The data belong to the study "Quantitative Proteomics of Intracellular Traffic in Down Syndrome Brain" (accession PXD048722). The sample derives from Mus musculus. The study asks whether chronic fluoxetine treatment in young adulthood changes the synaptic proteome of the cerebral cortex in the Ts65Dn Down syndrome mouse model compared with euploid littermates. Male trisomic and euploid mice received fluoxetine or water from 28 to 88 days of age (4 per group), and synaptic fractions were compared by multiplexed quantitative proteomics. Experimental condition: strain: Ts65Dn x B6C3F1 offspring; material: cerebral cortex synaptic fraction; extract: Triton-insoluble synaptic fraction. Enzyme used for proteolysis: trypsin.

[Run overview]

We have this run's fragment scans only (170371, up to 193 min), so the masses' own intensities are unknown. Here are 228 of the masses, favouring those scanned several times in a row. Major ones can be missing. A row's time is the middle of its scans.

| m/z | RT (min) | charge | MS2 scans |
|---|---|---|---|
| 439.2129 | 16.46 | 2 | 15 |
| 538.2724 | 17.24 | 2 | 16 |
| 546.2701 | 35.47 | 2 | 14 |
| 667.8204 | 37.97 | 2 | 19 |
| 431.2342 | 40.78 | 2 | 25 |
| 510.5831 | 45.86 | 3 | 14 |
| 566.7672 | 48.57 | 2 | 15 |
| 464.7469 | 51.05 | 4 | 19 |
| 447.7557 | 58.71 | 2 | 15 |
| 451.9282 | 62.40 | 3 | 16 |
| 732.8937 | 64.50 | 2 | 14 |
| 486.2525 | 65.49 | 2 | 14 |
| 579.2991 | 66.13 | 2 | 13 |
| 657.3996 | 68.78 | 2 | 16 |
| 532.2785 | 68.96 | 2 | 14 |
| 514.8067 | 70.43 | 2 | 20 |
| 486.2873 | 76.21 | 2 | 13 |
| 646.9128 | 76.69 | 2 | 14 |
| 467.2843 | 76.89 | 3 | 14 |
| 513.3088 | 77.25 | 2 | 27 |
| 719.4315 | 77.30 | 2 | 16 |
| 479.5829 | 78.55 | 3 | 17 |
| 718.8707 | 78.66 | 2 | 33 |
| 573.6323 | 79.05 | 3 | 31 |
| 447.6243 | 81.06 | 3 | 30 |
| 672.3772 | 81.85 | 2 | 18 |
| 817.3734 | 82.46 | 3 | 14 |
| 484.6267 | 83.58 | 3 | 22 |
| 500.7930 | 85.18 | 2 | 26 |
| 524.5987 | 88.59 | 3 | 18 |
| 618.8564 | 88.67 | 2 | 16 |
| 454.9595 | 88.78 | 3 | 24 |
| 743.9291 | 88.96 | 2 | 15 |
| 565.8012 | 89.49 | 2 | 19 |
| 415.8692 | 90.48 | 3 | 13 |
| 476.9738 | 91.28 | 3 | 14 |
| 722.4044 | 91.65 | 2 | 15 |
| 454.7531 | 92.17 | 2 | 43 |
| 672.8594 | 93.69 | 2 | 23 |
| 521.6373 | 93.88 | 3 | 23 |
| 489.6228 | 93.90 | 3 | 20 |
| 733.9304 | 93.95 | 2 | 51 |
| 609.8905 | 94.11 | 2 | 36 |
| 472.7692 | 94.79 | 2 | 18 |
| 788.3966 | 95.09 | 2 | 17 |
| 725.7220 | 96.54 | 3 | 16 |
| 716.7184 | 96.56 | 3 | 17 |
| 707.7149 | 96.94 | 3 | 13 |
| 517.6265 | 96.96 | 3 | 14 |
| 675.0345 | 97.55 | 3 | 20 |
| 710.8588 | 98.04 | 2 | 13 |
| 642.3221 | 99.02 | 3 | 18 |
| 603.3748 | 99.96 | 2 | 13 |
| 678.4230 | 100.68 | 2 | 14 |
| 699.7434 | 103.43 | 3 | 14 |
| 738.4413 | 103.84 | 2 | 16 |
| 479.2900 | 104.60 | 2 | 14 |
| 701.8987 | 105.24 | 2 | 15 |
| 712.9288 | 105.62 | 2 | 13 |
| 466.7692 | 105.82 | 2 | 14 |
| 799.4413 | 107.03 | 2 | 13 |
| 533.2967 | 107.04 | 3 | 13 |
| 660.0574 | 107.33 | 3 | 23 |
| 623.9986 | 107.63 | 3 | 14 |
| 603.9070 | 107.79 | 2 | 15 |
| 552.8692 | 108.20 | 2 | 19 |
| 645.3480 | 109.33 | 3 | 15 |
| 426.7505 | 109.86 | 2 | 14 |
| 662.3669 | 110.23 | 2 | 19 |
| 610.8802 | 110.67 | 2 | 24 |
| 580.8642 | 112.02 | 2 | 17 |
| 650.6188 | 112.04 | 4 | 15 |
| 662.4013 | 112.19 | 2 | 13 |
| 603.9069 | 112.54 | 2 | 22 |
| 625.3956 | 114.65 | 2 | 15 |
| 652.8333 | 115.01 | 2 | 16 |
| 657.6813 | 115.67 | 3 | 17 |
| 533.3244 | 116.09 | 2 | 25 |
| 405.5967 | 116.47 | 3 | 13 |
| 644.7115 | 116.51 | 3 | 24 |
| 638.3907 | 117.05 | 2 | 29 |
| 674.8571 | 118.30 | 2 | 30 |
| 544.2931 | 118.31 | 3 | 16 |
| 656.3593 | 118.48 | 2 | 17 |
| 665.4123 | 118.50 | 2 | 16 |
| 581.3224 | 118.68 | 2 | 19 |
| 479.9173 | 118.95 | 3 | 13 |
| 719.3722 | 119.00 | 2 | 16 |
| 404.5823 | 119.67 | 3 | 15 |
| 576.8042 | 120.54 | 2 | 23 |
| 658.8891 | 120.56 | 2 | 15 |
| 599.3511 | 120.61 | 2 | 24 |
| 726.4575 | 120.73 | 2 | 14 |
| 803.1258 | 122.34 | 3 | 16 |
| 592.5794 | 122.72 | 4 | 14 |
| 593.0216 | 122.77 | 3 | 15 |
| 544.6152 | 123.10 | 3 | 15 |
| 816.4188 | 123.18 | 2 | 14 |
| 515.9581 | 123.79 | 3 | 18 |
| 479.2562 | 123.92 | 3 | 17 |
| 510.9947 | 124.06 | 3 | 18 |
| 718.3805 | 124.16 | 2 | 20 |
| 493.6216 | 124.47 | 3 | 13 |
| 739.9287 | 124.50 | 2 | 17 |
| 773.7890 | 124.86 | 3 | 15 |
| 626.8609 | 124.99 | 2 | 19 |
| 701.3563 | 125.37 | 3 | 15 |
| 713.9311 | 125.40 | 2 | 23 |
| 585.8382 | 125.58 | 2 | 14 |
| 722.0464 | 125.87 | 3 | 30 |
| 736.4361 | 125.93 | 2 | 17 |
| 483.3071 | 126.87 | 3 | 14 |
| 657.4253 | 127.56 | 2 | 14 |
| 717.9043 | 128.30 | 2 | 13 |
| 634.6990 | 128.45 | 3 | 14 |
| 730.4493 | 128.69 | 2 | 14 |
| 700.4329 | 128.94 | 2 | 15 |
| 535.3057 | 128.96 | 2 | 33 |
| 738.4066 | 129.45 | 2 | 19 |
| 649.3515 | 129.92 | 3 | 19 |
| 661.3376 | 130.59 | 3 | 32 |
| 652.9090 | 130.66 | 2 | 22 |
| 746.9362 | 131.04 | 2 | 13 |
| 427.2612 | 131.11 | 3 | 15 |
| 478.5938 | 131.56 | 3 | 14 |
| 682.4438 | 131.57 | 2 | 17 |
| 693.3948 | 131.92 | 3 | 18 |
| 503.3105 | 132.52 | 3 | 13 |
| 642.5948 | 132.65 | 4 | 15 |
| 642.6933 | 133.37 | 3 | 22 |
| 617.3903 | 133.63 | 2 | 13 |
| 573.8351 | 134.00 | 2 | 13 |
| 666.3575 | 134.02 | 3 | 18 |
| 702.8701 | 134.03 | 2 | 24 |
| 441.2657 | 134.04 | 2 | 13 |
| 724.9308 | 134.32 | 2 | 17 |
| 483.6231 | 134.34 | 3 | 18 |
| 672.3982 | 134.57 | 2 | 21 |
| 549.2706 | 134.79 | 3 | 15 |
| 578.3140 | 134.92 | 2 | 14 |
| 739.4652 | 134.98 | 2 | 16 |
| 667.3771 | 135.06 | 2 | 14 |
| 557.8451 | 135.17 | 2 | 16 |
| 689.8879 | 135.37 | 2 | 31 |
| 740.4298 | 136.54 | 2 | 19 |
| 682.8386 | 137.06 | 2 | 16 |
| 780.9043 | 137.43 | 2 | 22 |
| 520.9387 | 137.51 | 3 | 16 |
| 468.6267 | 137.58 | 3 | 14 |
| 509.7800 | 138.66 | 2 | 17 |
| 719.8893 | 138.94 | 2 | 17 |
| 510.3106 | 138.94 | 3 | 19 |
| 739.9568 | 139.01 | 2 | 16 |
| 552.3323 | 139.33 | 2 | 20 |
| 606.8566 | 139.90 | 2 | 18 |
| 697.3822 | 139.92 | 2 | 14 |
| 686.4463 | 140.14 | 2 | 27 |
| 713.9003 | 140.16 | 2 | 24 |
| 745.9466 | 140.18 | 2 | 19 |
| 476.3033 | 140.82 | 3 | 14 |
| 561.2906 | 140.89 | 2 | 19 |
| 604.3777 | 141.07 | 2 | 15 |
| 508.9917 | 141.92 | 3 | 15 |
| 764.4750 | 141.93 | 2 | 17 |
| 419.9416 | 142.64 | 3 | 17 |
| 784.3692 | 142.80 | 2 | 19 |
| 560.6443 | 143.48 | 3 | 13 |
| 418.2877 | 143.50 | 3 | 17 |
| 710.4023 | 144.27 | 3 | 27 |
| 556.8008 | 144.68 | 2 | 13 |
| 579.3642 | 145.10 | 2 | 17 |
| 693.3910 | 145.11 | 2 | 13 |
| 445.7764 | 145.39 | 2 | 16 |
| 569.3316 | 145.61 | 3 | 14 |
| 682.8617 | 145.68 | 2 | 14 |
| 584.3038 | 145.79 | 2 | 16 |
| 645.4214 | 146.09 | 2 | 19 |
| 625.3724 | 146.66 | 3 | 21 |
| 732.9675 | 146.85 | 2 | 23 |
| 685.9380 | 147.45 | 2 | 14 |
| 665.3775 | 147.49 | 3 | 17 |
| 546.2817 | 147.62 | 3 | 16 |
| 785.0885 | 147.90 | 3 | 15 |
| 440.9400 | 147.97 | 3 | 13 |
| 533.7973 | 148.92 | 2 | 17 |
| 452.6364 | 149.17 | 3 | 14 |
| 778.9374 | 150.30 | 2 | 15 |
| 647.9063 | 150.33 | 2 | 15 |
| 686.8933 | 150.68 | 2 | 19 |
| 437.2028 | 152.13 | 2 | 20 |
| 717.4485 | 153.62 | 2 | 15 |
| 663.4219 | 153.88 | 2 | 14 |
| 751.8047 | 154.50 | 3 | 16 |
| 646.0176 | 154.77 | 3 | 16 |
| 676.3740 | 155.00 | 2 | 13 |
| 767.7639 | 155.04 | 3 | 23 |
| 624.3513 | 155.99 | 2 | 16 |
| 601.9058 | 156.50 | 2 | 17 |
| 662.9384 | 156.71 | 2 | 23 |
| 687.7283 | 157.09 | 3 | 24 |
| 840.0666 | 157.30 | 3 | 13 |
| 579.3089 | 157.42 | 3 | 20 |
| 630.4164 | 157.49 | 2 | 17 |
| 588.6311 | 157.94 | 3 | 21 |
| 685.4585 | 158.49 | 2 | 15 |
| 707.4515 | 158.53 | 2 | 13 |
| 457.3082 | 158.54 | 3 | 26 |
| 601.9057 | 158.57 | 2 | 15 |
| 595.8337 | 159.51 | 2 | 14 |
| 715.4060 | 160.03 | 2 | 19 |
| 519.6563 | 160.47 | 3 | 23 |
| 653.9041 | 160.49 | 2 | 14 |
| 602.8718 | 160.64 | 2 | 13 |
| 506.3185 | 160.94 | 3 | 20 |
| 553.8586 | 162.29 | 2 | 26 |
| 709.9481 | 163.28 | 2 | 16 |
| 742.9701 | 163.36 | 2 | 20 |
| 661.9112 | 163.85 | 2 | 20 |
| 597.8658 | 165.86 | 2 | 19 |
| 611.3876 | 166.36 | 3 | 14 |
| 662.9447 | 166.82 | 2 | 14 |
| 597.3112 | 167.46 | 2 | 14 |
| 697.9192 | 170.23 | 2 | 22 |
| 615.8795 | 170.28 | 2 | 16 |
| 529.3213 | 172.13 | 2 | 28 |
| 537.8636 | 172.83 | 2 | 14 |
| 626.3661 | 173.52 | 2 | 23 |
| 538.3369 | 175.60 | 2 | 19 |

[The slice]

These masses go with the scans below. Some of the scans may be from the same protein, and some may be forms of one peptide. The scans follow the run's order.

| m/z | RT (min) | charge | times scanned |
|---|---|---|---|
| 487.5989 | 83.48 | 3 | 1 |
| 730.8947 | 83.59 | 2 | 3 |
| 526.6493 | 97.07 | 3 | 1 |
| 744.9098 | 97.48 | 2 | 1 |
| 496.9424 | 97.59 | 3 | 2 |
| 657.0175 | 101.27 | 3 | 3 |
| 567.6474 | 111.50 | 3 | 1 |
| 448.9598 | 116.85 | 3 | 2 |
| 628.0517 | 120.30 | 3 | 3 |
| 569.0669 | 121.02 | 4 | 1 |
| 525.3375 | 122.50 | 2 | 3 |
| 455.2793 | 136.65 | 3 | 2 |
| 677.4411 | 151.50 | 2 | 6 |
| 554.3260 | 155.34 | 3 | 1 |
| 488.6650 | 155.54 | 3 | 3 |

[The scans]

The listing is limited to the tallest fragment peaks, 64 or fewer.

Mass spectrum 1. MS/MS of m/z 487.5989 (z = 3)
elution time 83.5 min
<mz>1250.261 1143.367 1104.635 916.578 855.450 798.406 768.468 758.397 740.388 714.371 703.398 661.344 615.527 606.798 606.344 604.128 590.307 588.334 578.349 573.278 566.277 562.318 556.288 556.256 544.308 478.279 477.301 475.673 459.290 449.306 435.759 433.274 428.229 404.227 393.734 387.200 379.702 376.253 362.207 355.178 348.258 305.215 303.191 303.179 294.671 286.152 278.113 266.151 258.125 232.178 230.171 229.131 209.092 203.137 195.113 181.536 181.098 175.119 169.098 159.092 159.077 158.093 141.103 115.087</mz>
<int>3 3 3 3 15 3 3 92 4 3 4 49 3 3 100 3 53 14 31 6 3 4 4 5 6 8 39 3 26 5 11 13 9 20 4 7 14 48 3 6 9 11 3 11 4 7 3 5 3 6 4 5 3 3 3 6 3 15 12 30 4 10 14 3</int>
Interpreted peaks: 175.12 -> y1; 303.18 -> y3; 404.23 -> y4; 590.31 -> y5; 661.34 -> y6; 758.40 -> y7; 379.70 -> y7++; 855.45 -> y8; 428.23 -> y8++; 376.25 -> b1; 477.30 -> b2; 606.34 -> b3; 703.40 -> b4; 158.09 -> y1-NH3; 229.13 -> y2-NH3; 286.15 -> y3-NH3; 387.20 -> y4-NH3; 573.28 -> y5-NH3; 740.39 -> y7-H2O; 459.29 -> b2-H2O; 588.33 -> b3-H2O; 348.26 -> a1; 449.31 -> a2; 578.35 -> a3; 141.10 -> internal-PA-CO; 159.08 -> internal-TG; 169.10 -> internal-PA; 195.11 -> internal-PP; 258.13 -> internal-AW; 266.15 -> internal-PPA; 355.18 -> internal-PAW; 159.09 -> imm. W; 305.22 -> cleaved tag
Candidates, best first:
1) [TMTpro]-ATEPPAWTGAR	high

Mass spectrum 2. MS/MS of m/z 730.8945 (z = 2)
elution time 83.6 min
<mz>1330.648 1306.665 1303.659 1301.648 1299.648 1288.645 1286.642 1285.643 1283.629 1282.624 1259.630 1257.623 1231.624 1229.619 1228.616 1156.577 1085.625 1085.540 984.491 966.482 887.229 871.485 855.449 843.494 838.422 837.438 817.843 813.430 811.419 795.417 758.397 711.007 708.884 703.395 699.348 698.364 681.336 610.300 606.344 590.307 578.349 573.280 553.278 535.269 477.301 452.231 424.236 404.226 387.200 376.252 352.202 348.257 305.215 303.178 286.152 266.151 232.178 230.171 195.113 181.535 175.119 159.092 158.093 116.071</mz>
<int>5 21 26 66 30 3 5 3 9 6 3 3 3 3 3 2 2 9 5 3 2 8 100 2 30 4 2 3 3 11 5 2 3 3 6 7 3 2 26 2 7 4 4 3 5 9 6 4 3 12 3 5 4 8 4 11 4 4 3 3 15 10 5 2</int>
The same neutral mass as scan 1, in a different charge state and at about the same time. Recurring here: that scan's b3, b4, y1, y3, y4, y5, y7 and y8.
Interpreted peaks: 175.12 -> y1; 303.18 -> y3; 404.23 -> y4; 590.31 -> y5; 758.40 -> y7; 855.45 -> y8; 984.49 -> y9; 1085.54 -> y10; 376.25 -> b1; 477.30 -> b2; 606.34 -> b3; 703.40 -> b4; 871.49 -> b6; 158.09 -> y1-NH3; 286.15 -> y3-NH3; 387.20 -> y4-NH3; 573.28 -> y5-NH3; 837.44 -> y8-H2O; 838.42 -> y8-NH3; 966.48 -> y9-H2O; 348.26 -> a1; 578.35 -> a3; 843.49 -> a6; 195.11 -> internal-PP; 266.15 -> internal-PPA; 452.23 -> internal-PPAW; 553.28 -> internal-PPAWT; 610.30 -> internal-PPAWTG; 159.09 -> imm. W; 305.22 -> cleaved tag
Candidates, best first:
1) [TMTpro]-ATEPPAWTGAR	high

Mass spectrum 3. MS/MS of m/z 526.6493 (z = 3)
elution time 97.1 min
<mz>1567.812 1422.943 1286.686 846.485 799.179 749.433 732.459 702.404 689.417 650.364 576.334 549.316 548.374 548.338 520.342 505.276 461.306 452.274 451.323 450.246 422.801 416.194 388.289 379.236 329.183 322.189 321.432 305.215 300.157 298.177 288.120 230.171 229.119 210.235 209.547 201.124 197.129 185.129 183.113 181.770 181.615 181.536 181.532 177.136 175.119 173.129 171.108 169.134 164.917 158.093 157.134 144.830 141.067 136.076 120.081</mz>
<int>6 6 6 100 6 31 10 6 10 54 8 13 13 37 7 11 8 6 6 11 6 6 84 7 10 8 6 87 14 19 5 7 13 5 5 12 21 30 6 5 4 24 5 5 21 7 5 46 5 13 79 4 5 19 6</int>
Interpreted peaks: 175.12 -> y1; 322.19 -> y2; 450.25 -> y3; 549.32 -> y4; 650.36 -> y5; 749.43 -> y6; 846.49 -> y7; 185.13 -> b2; 300.16 -> b3; 732.46 -> b4; 158.09 -> y1-NH3; 157.13 -> a2; 169.13 -> internal-PV-CO; 173.13 -> internal-VT-CO; 183.11 -> internal-VT-H2O; 197.13 -> internal-PV; 201.12 -> internal-VT; 229.12 -> internal-LD; 298.18 -> internal-PVT; 329.18 -> internal-TVQ; 520.34 -> internal-DK[TMTpro]-CO; 548.34 -> internal-DK[TMTpro]; 120.08 -> imm. F; 305.22 -> cleaved tag
Candidates, best first:
1) ALDK[TMTpro]PVTVQFR	high

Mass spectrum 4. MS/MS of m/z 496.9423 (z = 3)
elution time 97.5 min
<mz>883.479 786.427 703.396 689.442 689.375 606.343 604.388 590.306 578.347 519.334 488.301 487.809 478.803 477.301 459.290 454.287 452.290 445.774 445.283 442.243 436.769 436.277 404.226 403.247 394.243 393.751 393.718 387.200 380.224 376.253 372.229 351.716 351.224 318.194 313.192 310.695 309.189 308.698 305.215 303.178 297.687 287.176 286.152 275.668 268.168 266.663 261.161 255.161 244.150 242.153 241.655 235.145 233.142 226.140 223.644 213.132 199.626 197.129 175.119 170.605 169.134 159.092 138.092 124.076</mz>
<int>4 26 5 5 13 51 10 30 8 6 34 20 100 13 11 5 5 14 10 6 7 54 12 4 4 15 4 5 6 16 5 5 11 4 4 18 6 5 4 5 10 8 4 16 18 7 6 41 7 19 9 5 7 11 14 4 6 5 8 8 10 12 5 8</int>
Interpreted peaks: 175.12 -> y1; 303.18 -> y3; 404.23 -> y4; 590.31 -> y5; 689.38 -> y6; 786.43 -> y7; 393.72 -> y7++; 883.48 -> y8; 442.24 -> y8++; 376.25 -> b1; 477.30 -> b2; 606.34 -> b3; 703.40 -> b4; 286.15 -> y3-NH3; 387.20 -> y4-NH3; 459.29 -> b2-H2O; 578.35 -> a3; 159.09 -> imm. W; 305.22 -> cleaved tag
Candidates, best first:
1) [TMTpro]-ATEPPVWTGAR	high

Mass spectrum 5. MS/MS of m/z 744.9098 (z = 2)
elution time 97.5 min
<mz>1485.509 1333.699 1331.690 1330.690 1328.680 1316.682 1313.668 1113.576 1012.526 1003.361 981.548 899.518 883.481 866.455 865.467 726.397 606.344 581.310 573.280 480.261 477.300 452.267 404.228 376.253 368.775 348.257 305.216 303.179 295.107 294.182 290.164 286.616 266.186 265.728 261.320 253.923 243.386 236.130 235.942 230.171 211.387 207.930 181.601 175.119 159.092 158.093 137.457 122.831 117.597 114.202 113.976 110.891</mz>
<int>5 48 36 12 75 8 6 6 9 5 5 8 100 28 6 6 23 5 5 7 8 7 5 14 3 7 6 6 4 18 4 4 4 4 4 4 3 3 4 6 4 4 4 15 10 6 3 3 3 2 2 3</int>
Same neutral mass as scan 4, at another charge and at about the same time. Shared peaks include scan 4's b1, b2, b3, y1, y3, y4 and y8.
Interpreted peaks: 175.12 -> y1; 303.18 -> y3; 404.23 -> y4; 883.48 -> y8; 1012.53 -> y9; 1113.58 -> y10; 376.25 -> b1; 477.30 -> b2; 606.34 -> b3; 899.52 -> b6; 158.09 -> y1-NH3; 573.28 -> y5-NH3; 865.47 -> y8-H2O; 866.46 -> y8-NH3; 348.26 -> a1; 294.18 -> internal-PPV; 480.26 -> internal-PPVW; 581.31 -> internal-PPVWT; 159.09 -> imm. W; 305.22 -> cleaved tag
Candidates, best first:
1) [TMTpro]-ATEPPVWTGAR	high

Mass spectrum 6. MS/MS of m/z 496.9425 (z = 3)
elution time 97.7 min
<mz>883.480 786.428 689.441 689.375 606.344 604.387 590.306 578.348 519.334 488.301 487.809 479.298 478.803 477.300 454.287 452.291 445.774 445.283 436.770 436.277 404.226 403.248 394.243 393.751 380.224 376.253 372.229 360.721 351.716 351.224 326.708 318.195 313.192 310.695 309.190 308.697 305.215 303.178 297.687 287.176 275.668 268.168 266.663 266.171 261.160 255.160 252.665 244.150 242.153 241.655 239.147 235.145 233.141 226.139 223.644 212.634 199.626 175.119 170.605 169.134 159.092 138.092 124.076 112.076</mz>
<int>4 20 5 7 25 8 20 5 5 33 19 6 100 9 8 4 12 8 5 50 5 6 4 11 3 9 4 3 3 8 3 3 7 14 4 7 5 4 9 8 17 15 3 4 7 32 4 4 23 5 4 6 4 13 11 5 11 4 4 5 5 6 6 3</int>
The same precursor as scan 4 and at about the same time. Shared peaks include that scan's b3, y1, y3, y4, y5, y6, y7 and y8.
Interpreted peaks: 175.12 -> y1; 303.18 -> y3; 404.23 -> y4; 590.31 -> y5; 689.38 -> y6; 786.43 -> y7; 883.48 -> y8; 376.25 -> b1; 477.30 -> b2; 606.34 -> b3; 578.35 -> a3; 159.09 -> imm. W; 305.22 -> cleaved tag
Candidates, best first:
1) [TMTpro]-ATEPPVWTGAR	high

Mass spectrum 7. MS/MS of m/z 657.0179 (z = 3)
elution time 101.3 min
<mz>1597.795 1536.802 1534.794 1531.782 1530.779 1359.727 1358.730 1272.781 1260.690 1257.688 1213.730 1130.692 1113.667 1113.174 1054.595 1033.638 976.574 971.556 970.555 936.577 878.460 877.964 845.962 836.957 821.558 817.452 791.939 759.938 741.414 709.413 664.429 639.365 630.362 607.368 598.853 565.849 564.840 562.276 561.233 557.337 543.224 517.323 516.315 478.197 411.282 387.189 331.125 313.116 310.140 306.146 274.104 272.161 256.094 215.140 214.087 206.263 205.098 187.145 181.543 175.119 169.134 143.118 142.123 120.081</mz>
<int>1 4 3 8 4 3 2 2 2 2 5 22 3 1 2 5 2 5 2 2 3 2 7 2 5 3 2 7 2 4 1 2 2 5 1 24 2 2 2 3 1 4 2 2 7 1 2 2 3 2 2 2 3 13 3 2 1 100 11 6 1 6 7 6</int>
Interpreted peaks: 175.12 -> y1; 821.56 -> y4; 411.28 -> y4++; 936.58 -> y5; 1033.64 -> y6; 517.32 -> y6++; 1130.69 -> y7; 565.85 -> y7++; 639.37 -> y8++; 741.41 -> y10++; 791.94 -> y11++; 877.96 -> y13++; 215.14 -> b2; 272.16 -> b3; 387.19 -> b4; 1113.67 -> y7-NH3; 557.34 -> y7-NH3++; 1213.73 -> y8-CH4SO; 1260.69 -> y8-NH3; 607.37 -> y8-CH4SO++; 630.36 -> y8-H2O++; 709.41 -> y10-CH4SO++; 759.94 -> y11-CH4SO++; 845.96 -> y13-CH4SO++; 187.15 -> a2; 205.10 -> internal-GF; 256.09 -> internal-GDT-H2O; 274.10 -> internal-GDT; 306.15 -> internal-TGF; 310.14 -> internal-PPD; 331.13 -> internal-GDTG; 120.08 -> imm. F; 878.46 -> y13++ 13C
Candidates, best first:
1) TLGDTGFM[Oxidation]PPDK[TMTpro]ITR	high

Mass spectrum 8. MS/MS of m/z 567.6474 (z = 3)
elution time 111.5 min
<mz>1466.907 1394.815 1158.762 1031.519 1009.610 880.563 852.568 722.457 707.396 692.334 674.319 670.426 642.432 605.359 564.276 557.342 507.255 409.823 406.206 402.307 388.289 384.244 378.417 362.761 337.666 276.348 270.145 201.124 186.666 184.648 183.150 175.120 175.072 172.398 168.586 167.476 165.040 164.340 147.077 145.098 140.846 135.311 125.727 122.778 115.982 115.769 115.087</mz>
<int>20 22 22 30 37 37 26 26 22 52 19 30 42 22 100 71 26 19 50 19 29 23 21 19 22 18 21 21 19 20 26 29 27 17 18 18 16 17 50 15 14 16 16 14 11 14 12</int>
Interpreted peaks: 175.12 -> y1; 406.21 -> y4; 507.26 -> y5; 564.28 -> y6; 692.33 -> y7; 1031.52 -> y10; 707.40 -> y13++; 175.07 -> b2; 557.34 -> b5; 670.43 -> b6; 384.24 -> b7++; 880.56 -> b8; 1009.61 -> b9; 674.32 -> y7-H2O; 337.67 -> y7-H2O++; 270.15 -> b3-H2O; 147.08 -> a2; 642.43 -> a6; 852.57 -> a8; 201.12 -> internal-SL
Candidates, best first:
1) SSLLRLPLEQGTGSSR	high

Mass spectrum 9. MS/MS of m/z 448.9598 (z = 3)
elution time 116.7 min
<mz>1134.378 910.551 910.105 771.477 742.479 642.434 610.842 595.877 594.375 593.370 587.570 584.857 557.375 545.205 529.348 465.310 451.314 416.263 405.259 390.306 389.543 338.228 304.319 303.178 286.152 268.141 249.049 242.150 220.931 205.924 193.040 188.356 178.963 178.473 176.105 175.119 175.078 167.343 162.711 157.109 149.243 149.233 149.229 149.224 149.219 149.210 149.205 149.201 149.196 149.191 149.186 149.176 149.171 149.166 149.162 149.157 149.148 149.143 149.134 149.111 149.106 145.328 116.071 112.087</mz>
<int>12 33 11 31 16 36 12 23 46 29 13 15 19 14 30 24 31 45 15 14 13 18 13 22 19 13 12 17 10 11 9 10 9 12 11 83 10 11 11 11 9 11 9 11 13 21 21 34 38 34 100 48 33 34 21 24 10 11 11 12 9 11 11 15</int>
Interpreted peaks: 175.12 -> y1; 303.18 -> y2; 416.26 -> y3; 529.35 -> y4; 642.43 -> y5; 771.48 -> y6; 465.31 -> b5++; 157.11 -> y1-H2O; 286.15 -> y2-NH3; 910.55 -> y7-NH3; 557.38 -> b2-NH3; 390.31 -> a1; 112.09 -> imm. R-NH3
Candidates, best first:
1) [TMTpro]-LRELLIQR	high

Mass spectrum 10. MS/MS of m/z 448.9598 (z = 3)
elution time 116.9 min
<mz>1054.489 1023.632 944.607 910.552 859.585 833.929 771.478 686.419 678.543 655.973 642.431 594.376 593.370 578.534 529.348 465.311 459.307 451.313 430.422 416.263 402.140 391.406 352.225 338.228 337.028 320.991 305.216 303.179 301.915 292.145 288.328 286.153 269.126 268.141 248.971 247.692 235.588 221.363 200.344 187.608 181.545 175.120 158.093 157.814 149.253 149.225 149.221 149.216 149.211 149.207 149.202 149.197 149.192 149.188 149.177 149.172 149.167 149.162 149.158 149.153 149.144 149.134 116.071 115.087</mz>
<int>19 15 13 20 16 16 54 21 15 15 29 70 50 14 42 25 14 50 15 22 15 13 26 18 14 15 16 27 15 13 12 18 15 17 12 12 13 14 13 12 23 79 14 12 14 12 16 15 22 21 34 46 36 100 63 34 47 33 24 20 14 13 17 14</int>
Same precursor as scan 9 and at about the same time. The peaks in common include scan 9's b5++, y1, y2, y3, y4, y5 and y6.
Interpreted peaks: 175.12 -> y1; 303.18 -> y2; 416.26 -> y3; 529.35 -> y4; 642.43 -> y5; 771.48 -> y6; 352.23 -> b3++; 465.31 -> b5++; 158.09 -> y1-NH3; 286.15 -> y2-NH3; 910.55 -> y7-NH3; 686.42 -> b3-NH3; 305.22 -> cleaved tag
Candidates, best first:
1) [TMTpro]-LRELLIQR	high

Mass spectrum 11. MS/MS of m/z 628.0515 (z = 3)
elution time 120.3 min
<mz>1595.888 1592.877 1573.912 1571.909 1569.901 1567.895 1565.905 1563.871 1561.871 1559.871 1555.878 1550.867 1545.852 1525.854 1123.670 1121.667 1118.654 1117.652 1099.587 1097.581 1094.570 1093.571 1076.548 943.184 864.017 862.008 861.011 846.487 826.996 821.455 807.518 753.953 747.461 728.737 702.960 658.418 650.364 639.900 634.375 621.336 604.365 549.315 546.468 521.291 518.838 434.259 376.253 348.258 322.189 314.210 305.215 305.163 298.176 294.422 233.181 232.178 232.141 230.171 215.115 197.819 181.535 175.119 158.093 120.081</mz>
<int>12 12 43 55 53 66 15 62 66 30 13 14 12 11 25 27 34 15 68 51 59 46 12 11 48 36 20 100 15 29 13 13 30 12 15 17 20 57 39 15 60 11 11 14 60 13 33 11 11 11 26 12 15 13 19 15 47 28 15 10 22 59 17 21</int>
Compared with scan 3, the neutral mass is about 304.21 Da heavier. The peaks in common include scan 3's y1, y2, y4, y5 and y7. Moved by the same mass: scan 3's b3 to 604.37.
Interpreted peaks: 175.12 -> y1; 322.19 -> y2; 549.32 -> y4; 650.36 -> y5; 846.49 -> y7; 639.90 -> y8++; 753.95 -> y10++; 376.25 -> b1; 604.37 -> b3; 518.84 -> b4++; 158.09 -> y1-NH3; 305.16 -> y2-NH3; 658.42 -> b7-H2O++; 348.26 -> a1; 298.18 -> internal-PVT; 120.08 -> imm. F; 305.22 -> cleaved tag
Candidates, best first:
1) [TMTpro]-ALDK[TMTpro]PVTVQFR	high
Looks chimeric with: [TMTpro]-ESLLFEGR/2 at m/z 627.85, with 232.14 -> y2; 521.29 -> b2; 621.34 -> y5; 634.38 -> b3; 747.46 -> b4; 821.46 -> y7

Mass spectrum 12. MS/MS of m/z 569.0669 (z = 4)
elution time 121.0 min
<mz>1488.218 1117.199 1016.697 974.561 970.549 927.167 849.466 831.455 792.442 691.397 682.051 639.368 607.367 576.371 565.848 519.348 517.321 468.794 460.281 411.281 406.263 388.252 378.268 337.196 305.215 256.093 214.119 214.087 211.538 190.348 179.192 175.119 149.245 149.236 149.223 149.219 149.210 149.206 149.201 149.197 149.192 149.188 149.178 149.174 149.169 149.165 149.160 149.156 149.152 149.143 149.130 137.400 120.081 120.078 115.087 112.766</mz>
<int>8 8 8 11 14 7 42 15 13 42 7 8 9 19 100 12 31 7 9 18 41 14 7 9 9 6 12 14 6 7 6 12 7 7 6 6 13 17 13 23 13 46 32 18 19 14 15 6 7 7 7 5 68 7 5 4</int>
Against scan 7, the neutral mass is about 304.21 Da heavier. The peaks in common include that scan's y1, y4++, y6++, y7++ and y8++. Moved by the same mass: scan 7's b2 to 519.35, b3 to 576.37, b4 to 691.40.
Interpreted peaks: 175.12 -> y1; 411.28 -> y4++; 468.79 -> y5++; 517.32 -> y6++; 565.85 -> y7++; 639.37 -> y8++; 406.26 -> b1; 519.35 -> b2; 576.37 -> b3; 691.40 -> b4; 792.44 -> b5; 849.47 -> b6; 460.28 -> y5-NH3++; 607.37 -> y8-CH4SO++; 831.46 -> b6-H2O; 378.27 -> a1; 120.08 -> imm. F; 305.22 -> cleaved tag
Candidates, best first:
1) [TMTpro]-TLGDTGFM[Oxidation]PPDK[TMTpro]ITR	high

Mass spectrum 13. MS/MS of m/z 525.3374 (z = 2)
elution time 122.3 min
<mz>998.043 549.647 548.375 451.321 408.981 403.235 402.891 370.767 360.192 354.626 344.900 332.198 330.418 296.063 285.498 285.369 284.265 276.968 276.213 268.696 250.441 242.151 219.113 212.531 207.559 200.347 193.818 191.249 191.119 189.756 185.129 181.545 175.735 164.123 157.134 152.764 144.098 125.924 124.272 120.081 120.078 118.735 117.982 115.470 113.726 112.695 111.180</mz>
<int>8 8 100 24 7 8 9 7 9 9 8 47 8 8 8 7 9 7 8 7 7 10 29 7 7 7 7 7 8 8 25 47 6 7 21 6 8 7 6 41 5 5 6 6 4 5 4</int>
Interpreted peaks: 451.32 -> y1; 548.38 -> y2; 185.13 -> b2; 332.20 -> b3; 403.24 -> b4; 157.13 -> a2; 191.12 -> internal-FA-CO; 219.11 -> internal-FA; 120.08 -> imm. F
Candidates, best first:
1) ALFAVPK[TMTpro]	fairly high

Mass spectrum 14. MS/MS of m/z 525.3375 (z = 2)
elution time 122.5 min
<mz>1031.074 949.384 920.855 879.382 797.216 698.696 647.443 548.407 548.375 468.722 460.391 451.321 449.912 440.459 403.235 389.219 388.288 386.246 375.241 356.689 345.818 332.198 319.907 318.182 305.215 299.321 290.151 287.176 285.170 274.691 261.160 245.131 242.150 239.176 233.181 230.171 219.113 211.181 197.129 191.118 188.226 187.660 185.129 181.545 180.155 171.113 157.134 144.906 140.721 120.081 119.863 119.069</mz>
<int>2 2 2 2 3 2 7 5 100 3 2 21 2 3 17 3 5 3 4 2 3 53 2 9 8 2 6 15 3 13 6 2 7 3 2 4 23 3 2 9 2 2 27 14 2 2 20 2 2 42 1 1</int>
Same precursor as scan 13 and at about the same time. Recurring here: scan 13's b2, b3, b4, y1 and y2.
Interpreted peaks: 451.32 -> y1; 548.38 -> y2; 647.44 -> y3; 185.13 -> b2; 332.20 -> b3; 403.24 -> b4; 157.13 -> a2; 375.24 -> a4; 171.11 -> internal-AV; 191.12 -> internal-FA-CO; 197.13 -> internal-VP; 219.11 -> internal-FA; 261.16 -> internal-LF; 318.18 -> internal-FAV; 120.08 -> imm. F; 305.22 -> cleaved tag
Candidates, best first:
1) ALFAVPK[TMTpro]	fairly high

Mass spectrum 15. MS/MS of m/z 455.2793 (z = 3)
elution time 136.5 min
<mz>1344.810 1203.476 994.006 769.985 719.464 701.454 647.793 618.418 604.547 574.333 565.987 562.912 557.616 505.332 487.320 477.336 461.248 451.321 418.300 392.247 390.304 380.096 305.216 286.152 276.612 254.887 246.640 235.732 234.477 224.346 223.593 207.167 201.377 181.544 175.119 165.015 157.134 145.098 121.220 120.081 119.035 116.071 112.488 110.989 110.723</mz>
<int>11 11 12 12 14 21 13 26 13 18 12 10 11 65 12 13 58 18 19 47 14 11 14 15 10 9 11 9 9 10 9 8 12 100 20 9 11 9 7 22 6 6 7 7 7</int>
Interpreted peaks: 175.12 -> y1; 461.25 -> y4; 574.33 -> y5; 392.25 -> b1; 505.33 -> b2; 618.42 -> b3; 719.46 -> b4; 286.15 -> y2-NH3; 487.32 -> b2-H2O; 701.45 -> b4-H2O; 477.34 -> a2; 305.22 -> cleaved tag
Candidates, best first:
1) [TMTpro]-SLLTAISAQR	high

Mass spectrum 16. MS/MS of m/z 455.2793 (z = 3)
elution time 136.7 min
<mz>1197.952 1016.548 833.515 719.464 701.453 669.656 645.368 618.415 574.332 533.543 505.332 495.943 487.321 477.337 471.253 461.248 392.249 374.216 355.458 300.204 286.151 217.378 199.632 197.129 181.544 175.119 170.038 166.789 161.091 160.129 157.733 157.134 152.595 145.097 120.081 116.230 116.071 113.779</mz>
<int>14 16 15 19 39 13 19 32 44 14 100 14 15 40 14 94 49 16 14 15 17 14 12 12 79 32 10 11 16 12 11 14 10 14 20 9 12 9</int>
Same precursor as scan 15 and at about the same time. The peaks in common include scan 15's b1, b2, b3, b4, y1, y4 and y5.
Interpreted peaks: 175.12 -> y1; 374.22 -> y3; 461.25 -> y4; 574.33 -> y5; 645.37 -> y6; 392.25 -> b1; 505.33 -> b2; 618.42 -> b3; 719.46 -> b4; 286.15 -> y2-NH3; 487.32 -> b2-H2O; 701.45 -> b4-H2O; 477.34 -> a2
Candidates, best first:
1) [TMTpro]-SLLTAISAQR	high

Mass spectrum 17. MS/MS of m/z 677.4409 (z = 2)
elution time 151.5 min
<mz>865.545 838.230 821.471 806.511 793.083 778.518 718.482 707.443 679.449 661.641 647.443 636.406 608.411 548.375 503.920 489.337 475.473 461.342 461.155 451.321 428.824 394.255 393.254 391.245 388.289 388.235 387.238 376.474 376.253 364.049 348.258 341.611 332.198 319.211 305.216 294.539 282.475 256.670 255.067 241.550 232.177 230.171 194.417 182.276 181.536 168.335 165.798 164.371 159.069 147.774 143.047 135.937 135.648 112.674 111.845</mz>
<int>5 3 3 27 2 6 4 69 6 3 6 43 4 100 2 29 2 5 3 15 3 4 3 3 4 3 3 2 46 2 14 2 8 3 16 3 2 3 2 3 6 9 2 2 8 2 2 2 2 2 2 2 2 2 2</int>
Relative to scan 14, this peptide measures about 304.21 Da heavier. Shared peaks include scan 14's y1, y2 and y3. Shifted by that mass: that scan's b2 to 489.34, b3 to 636.41, b4 to 707.44.
Interpreted peaks: 451.32 -> y1; 548.38 -> y2; 647.44 -> y3; 718.48 -> y4; 865.55 -> y5; 376.25 -> b1; 489.34 -> b2; 636.41 -> b3; 707.44 -> b4; 806.51 -> b5; 348.26 -> a1; 461.34 -> a2; 608.41 -> a3; 679.45 -> a4; 778.52 -> a5; 332.20 -> internal-LFA; 305.22 -> cleaved tag
Candidates, best first:
1) [TMTpro]-ALFAVPK[TMTpro]	high

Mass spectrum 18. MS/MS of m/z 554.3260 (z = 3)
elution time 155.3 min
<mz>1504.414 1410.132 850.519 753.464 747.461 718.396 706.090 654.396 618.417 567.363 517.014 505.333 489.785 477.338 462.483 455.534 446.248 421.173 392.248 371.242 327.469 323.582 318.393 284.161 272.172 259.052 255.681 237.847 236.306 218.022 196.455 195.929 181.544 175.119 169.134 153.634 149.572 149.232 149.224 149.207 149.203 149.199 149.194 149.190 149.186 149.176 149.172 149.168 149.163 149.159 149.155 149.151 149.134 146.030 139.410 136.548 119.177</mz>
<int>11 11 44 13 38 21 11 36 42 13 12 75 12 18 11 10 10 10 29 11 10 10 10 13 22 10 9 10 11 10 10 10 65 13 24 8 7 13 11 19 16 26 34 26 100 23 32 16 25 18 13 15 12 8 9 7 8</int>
Interpreted peaks: 175.12 -> y1; 272.17 -> y2; 371.24 -> y3; 718.40 -> y6; 392.25 -> b1; 505.33 -> b2; 618.42 -> b3; 747.46 -> b4; 567.36 -> y5-CH4SO; 654.40 -> y6-CH4SO; 753.46 -> y7-CH4SO; 850.52 -> y8-CH4SO; 477.34 -> a2; 284.16 -> internal-PVS
Candidates, best first:
1) [TMTpro]-SLIEPVSM[Oxidation]IVPR	high

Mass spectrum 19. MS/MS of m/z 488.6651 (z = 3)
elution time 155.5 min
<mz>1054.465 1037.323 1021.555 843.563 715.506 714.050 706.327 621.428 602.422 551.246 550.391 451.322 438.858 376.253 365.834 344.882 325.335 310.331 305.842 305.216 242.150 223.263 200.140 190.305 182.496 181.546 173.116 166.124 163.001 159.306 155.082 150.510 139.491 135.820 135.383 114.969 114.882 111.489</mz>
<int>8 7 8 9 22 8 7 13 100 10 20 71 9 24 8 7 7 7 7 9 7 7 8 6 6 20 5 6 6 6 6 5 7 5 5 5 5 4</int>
Interpreted peaks: 451.32 -> y1; 550.39 -> y2; 621.43 -> y3; 376.25 -> b1; 602.42 -> b3; 715.51 -> b4; 843.56 -> b5; 242.15 -> internal-IQ; 305.22 -> cleaved tag
Candidates, best first:
1) [TMTpro]-ALLIQAVK[TMTpro]	high

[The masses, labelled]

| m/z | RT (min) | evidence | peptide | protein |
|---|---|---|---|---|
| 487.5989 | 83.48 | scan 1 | [TMTpro]-ATEPPAWTGAR | Pgam5 |
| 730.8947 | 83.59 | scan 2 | [TMTpro]-ATEPPAWTGAR | Pgam5 |
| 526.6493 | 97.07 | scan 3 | ALDK[TMTpro]PVTVQFR | Celsr2 |
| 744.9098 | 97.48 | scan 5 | [TMTpro]-ATEPPVWTGAR | a variant or close relative of Pgam5 |
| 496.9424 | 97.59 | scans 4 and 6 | [TMTpro]-ATEPPVWTGAR | a variant or close relative of Pgam5 |
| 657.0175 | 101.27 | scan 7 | TLGDTGFM[Oxidation]PPDK[TMTpro]ITR | Pgam5 |
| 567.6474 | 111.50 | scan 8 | SSLLRLPLEQGTGSSR | Celsr2 |
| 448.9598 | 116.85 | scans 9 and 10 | [TMTpro]-LRELLIQR | Coro2a |
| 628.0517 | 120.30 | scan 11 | [TMTpro]-ALDK[TMTpro]PVTVQFR | Celsr2 |
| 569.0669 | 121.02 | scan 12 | [TMTpro]-TLGDTGFM[Oxidation]PPDK[TMTpro]ITR | Pgam5 |
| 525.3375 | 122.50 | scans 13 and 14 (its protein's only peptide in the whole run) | ALFAVPK[TMTpro] | Nudt21 (rests on one peptide) |
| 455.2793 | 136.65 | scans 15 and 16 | [TMTpro]-SLLTAISAQR | Celsr2 |
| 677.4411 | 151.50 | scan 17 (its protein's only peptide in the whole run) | [TMTpro]-ALFAVPK[TMTpro] | Nudt21 (rests on one peptide) |
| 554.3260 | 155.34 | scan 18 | [TMTpro]-SLIEPVSM[Oxidation]IVPR | Coro2a |
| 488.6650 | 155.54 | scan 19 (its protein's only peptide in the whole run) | [TMTpro]-ALLIQAVK[TMTpro] | Tprg1l (rests on one peptide) |

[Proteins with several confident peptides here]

- Scans 1, 2, 4, 5, 6, 7 and 12: 3 peptides of Serine/threonine-protein phosphatase PGAM5, mitochondrial (Pgam5, Q8BX10) or of its close relatives.
- Scans 3, 8, 11, 15 and 16: 3 peptides of Cadherin EGF LAG seven-pass G-type receptor 2 (Celsr2, Q9R0M0). These scans cover residues 1214-1223, 2297-2307 and 2847-2862 of its 2919 residues.
- Scans 9, 10 and 18: 2 peptides of Coronin-2A (Coro2a, Q8C0P5). These scans cover residues 348-359 and 496-503 of its 524 residues.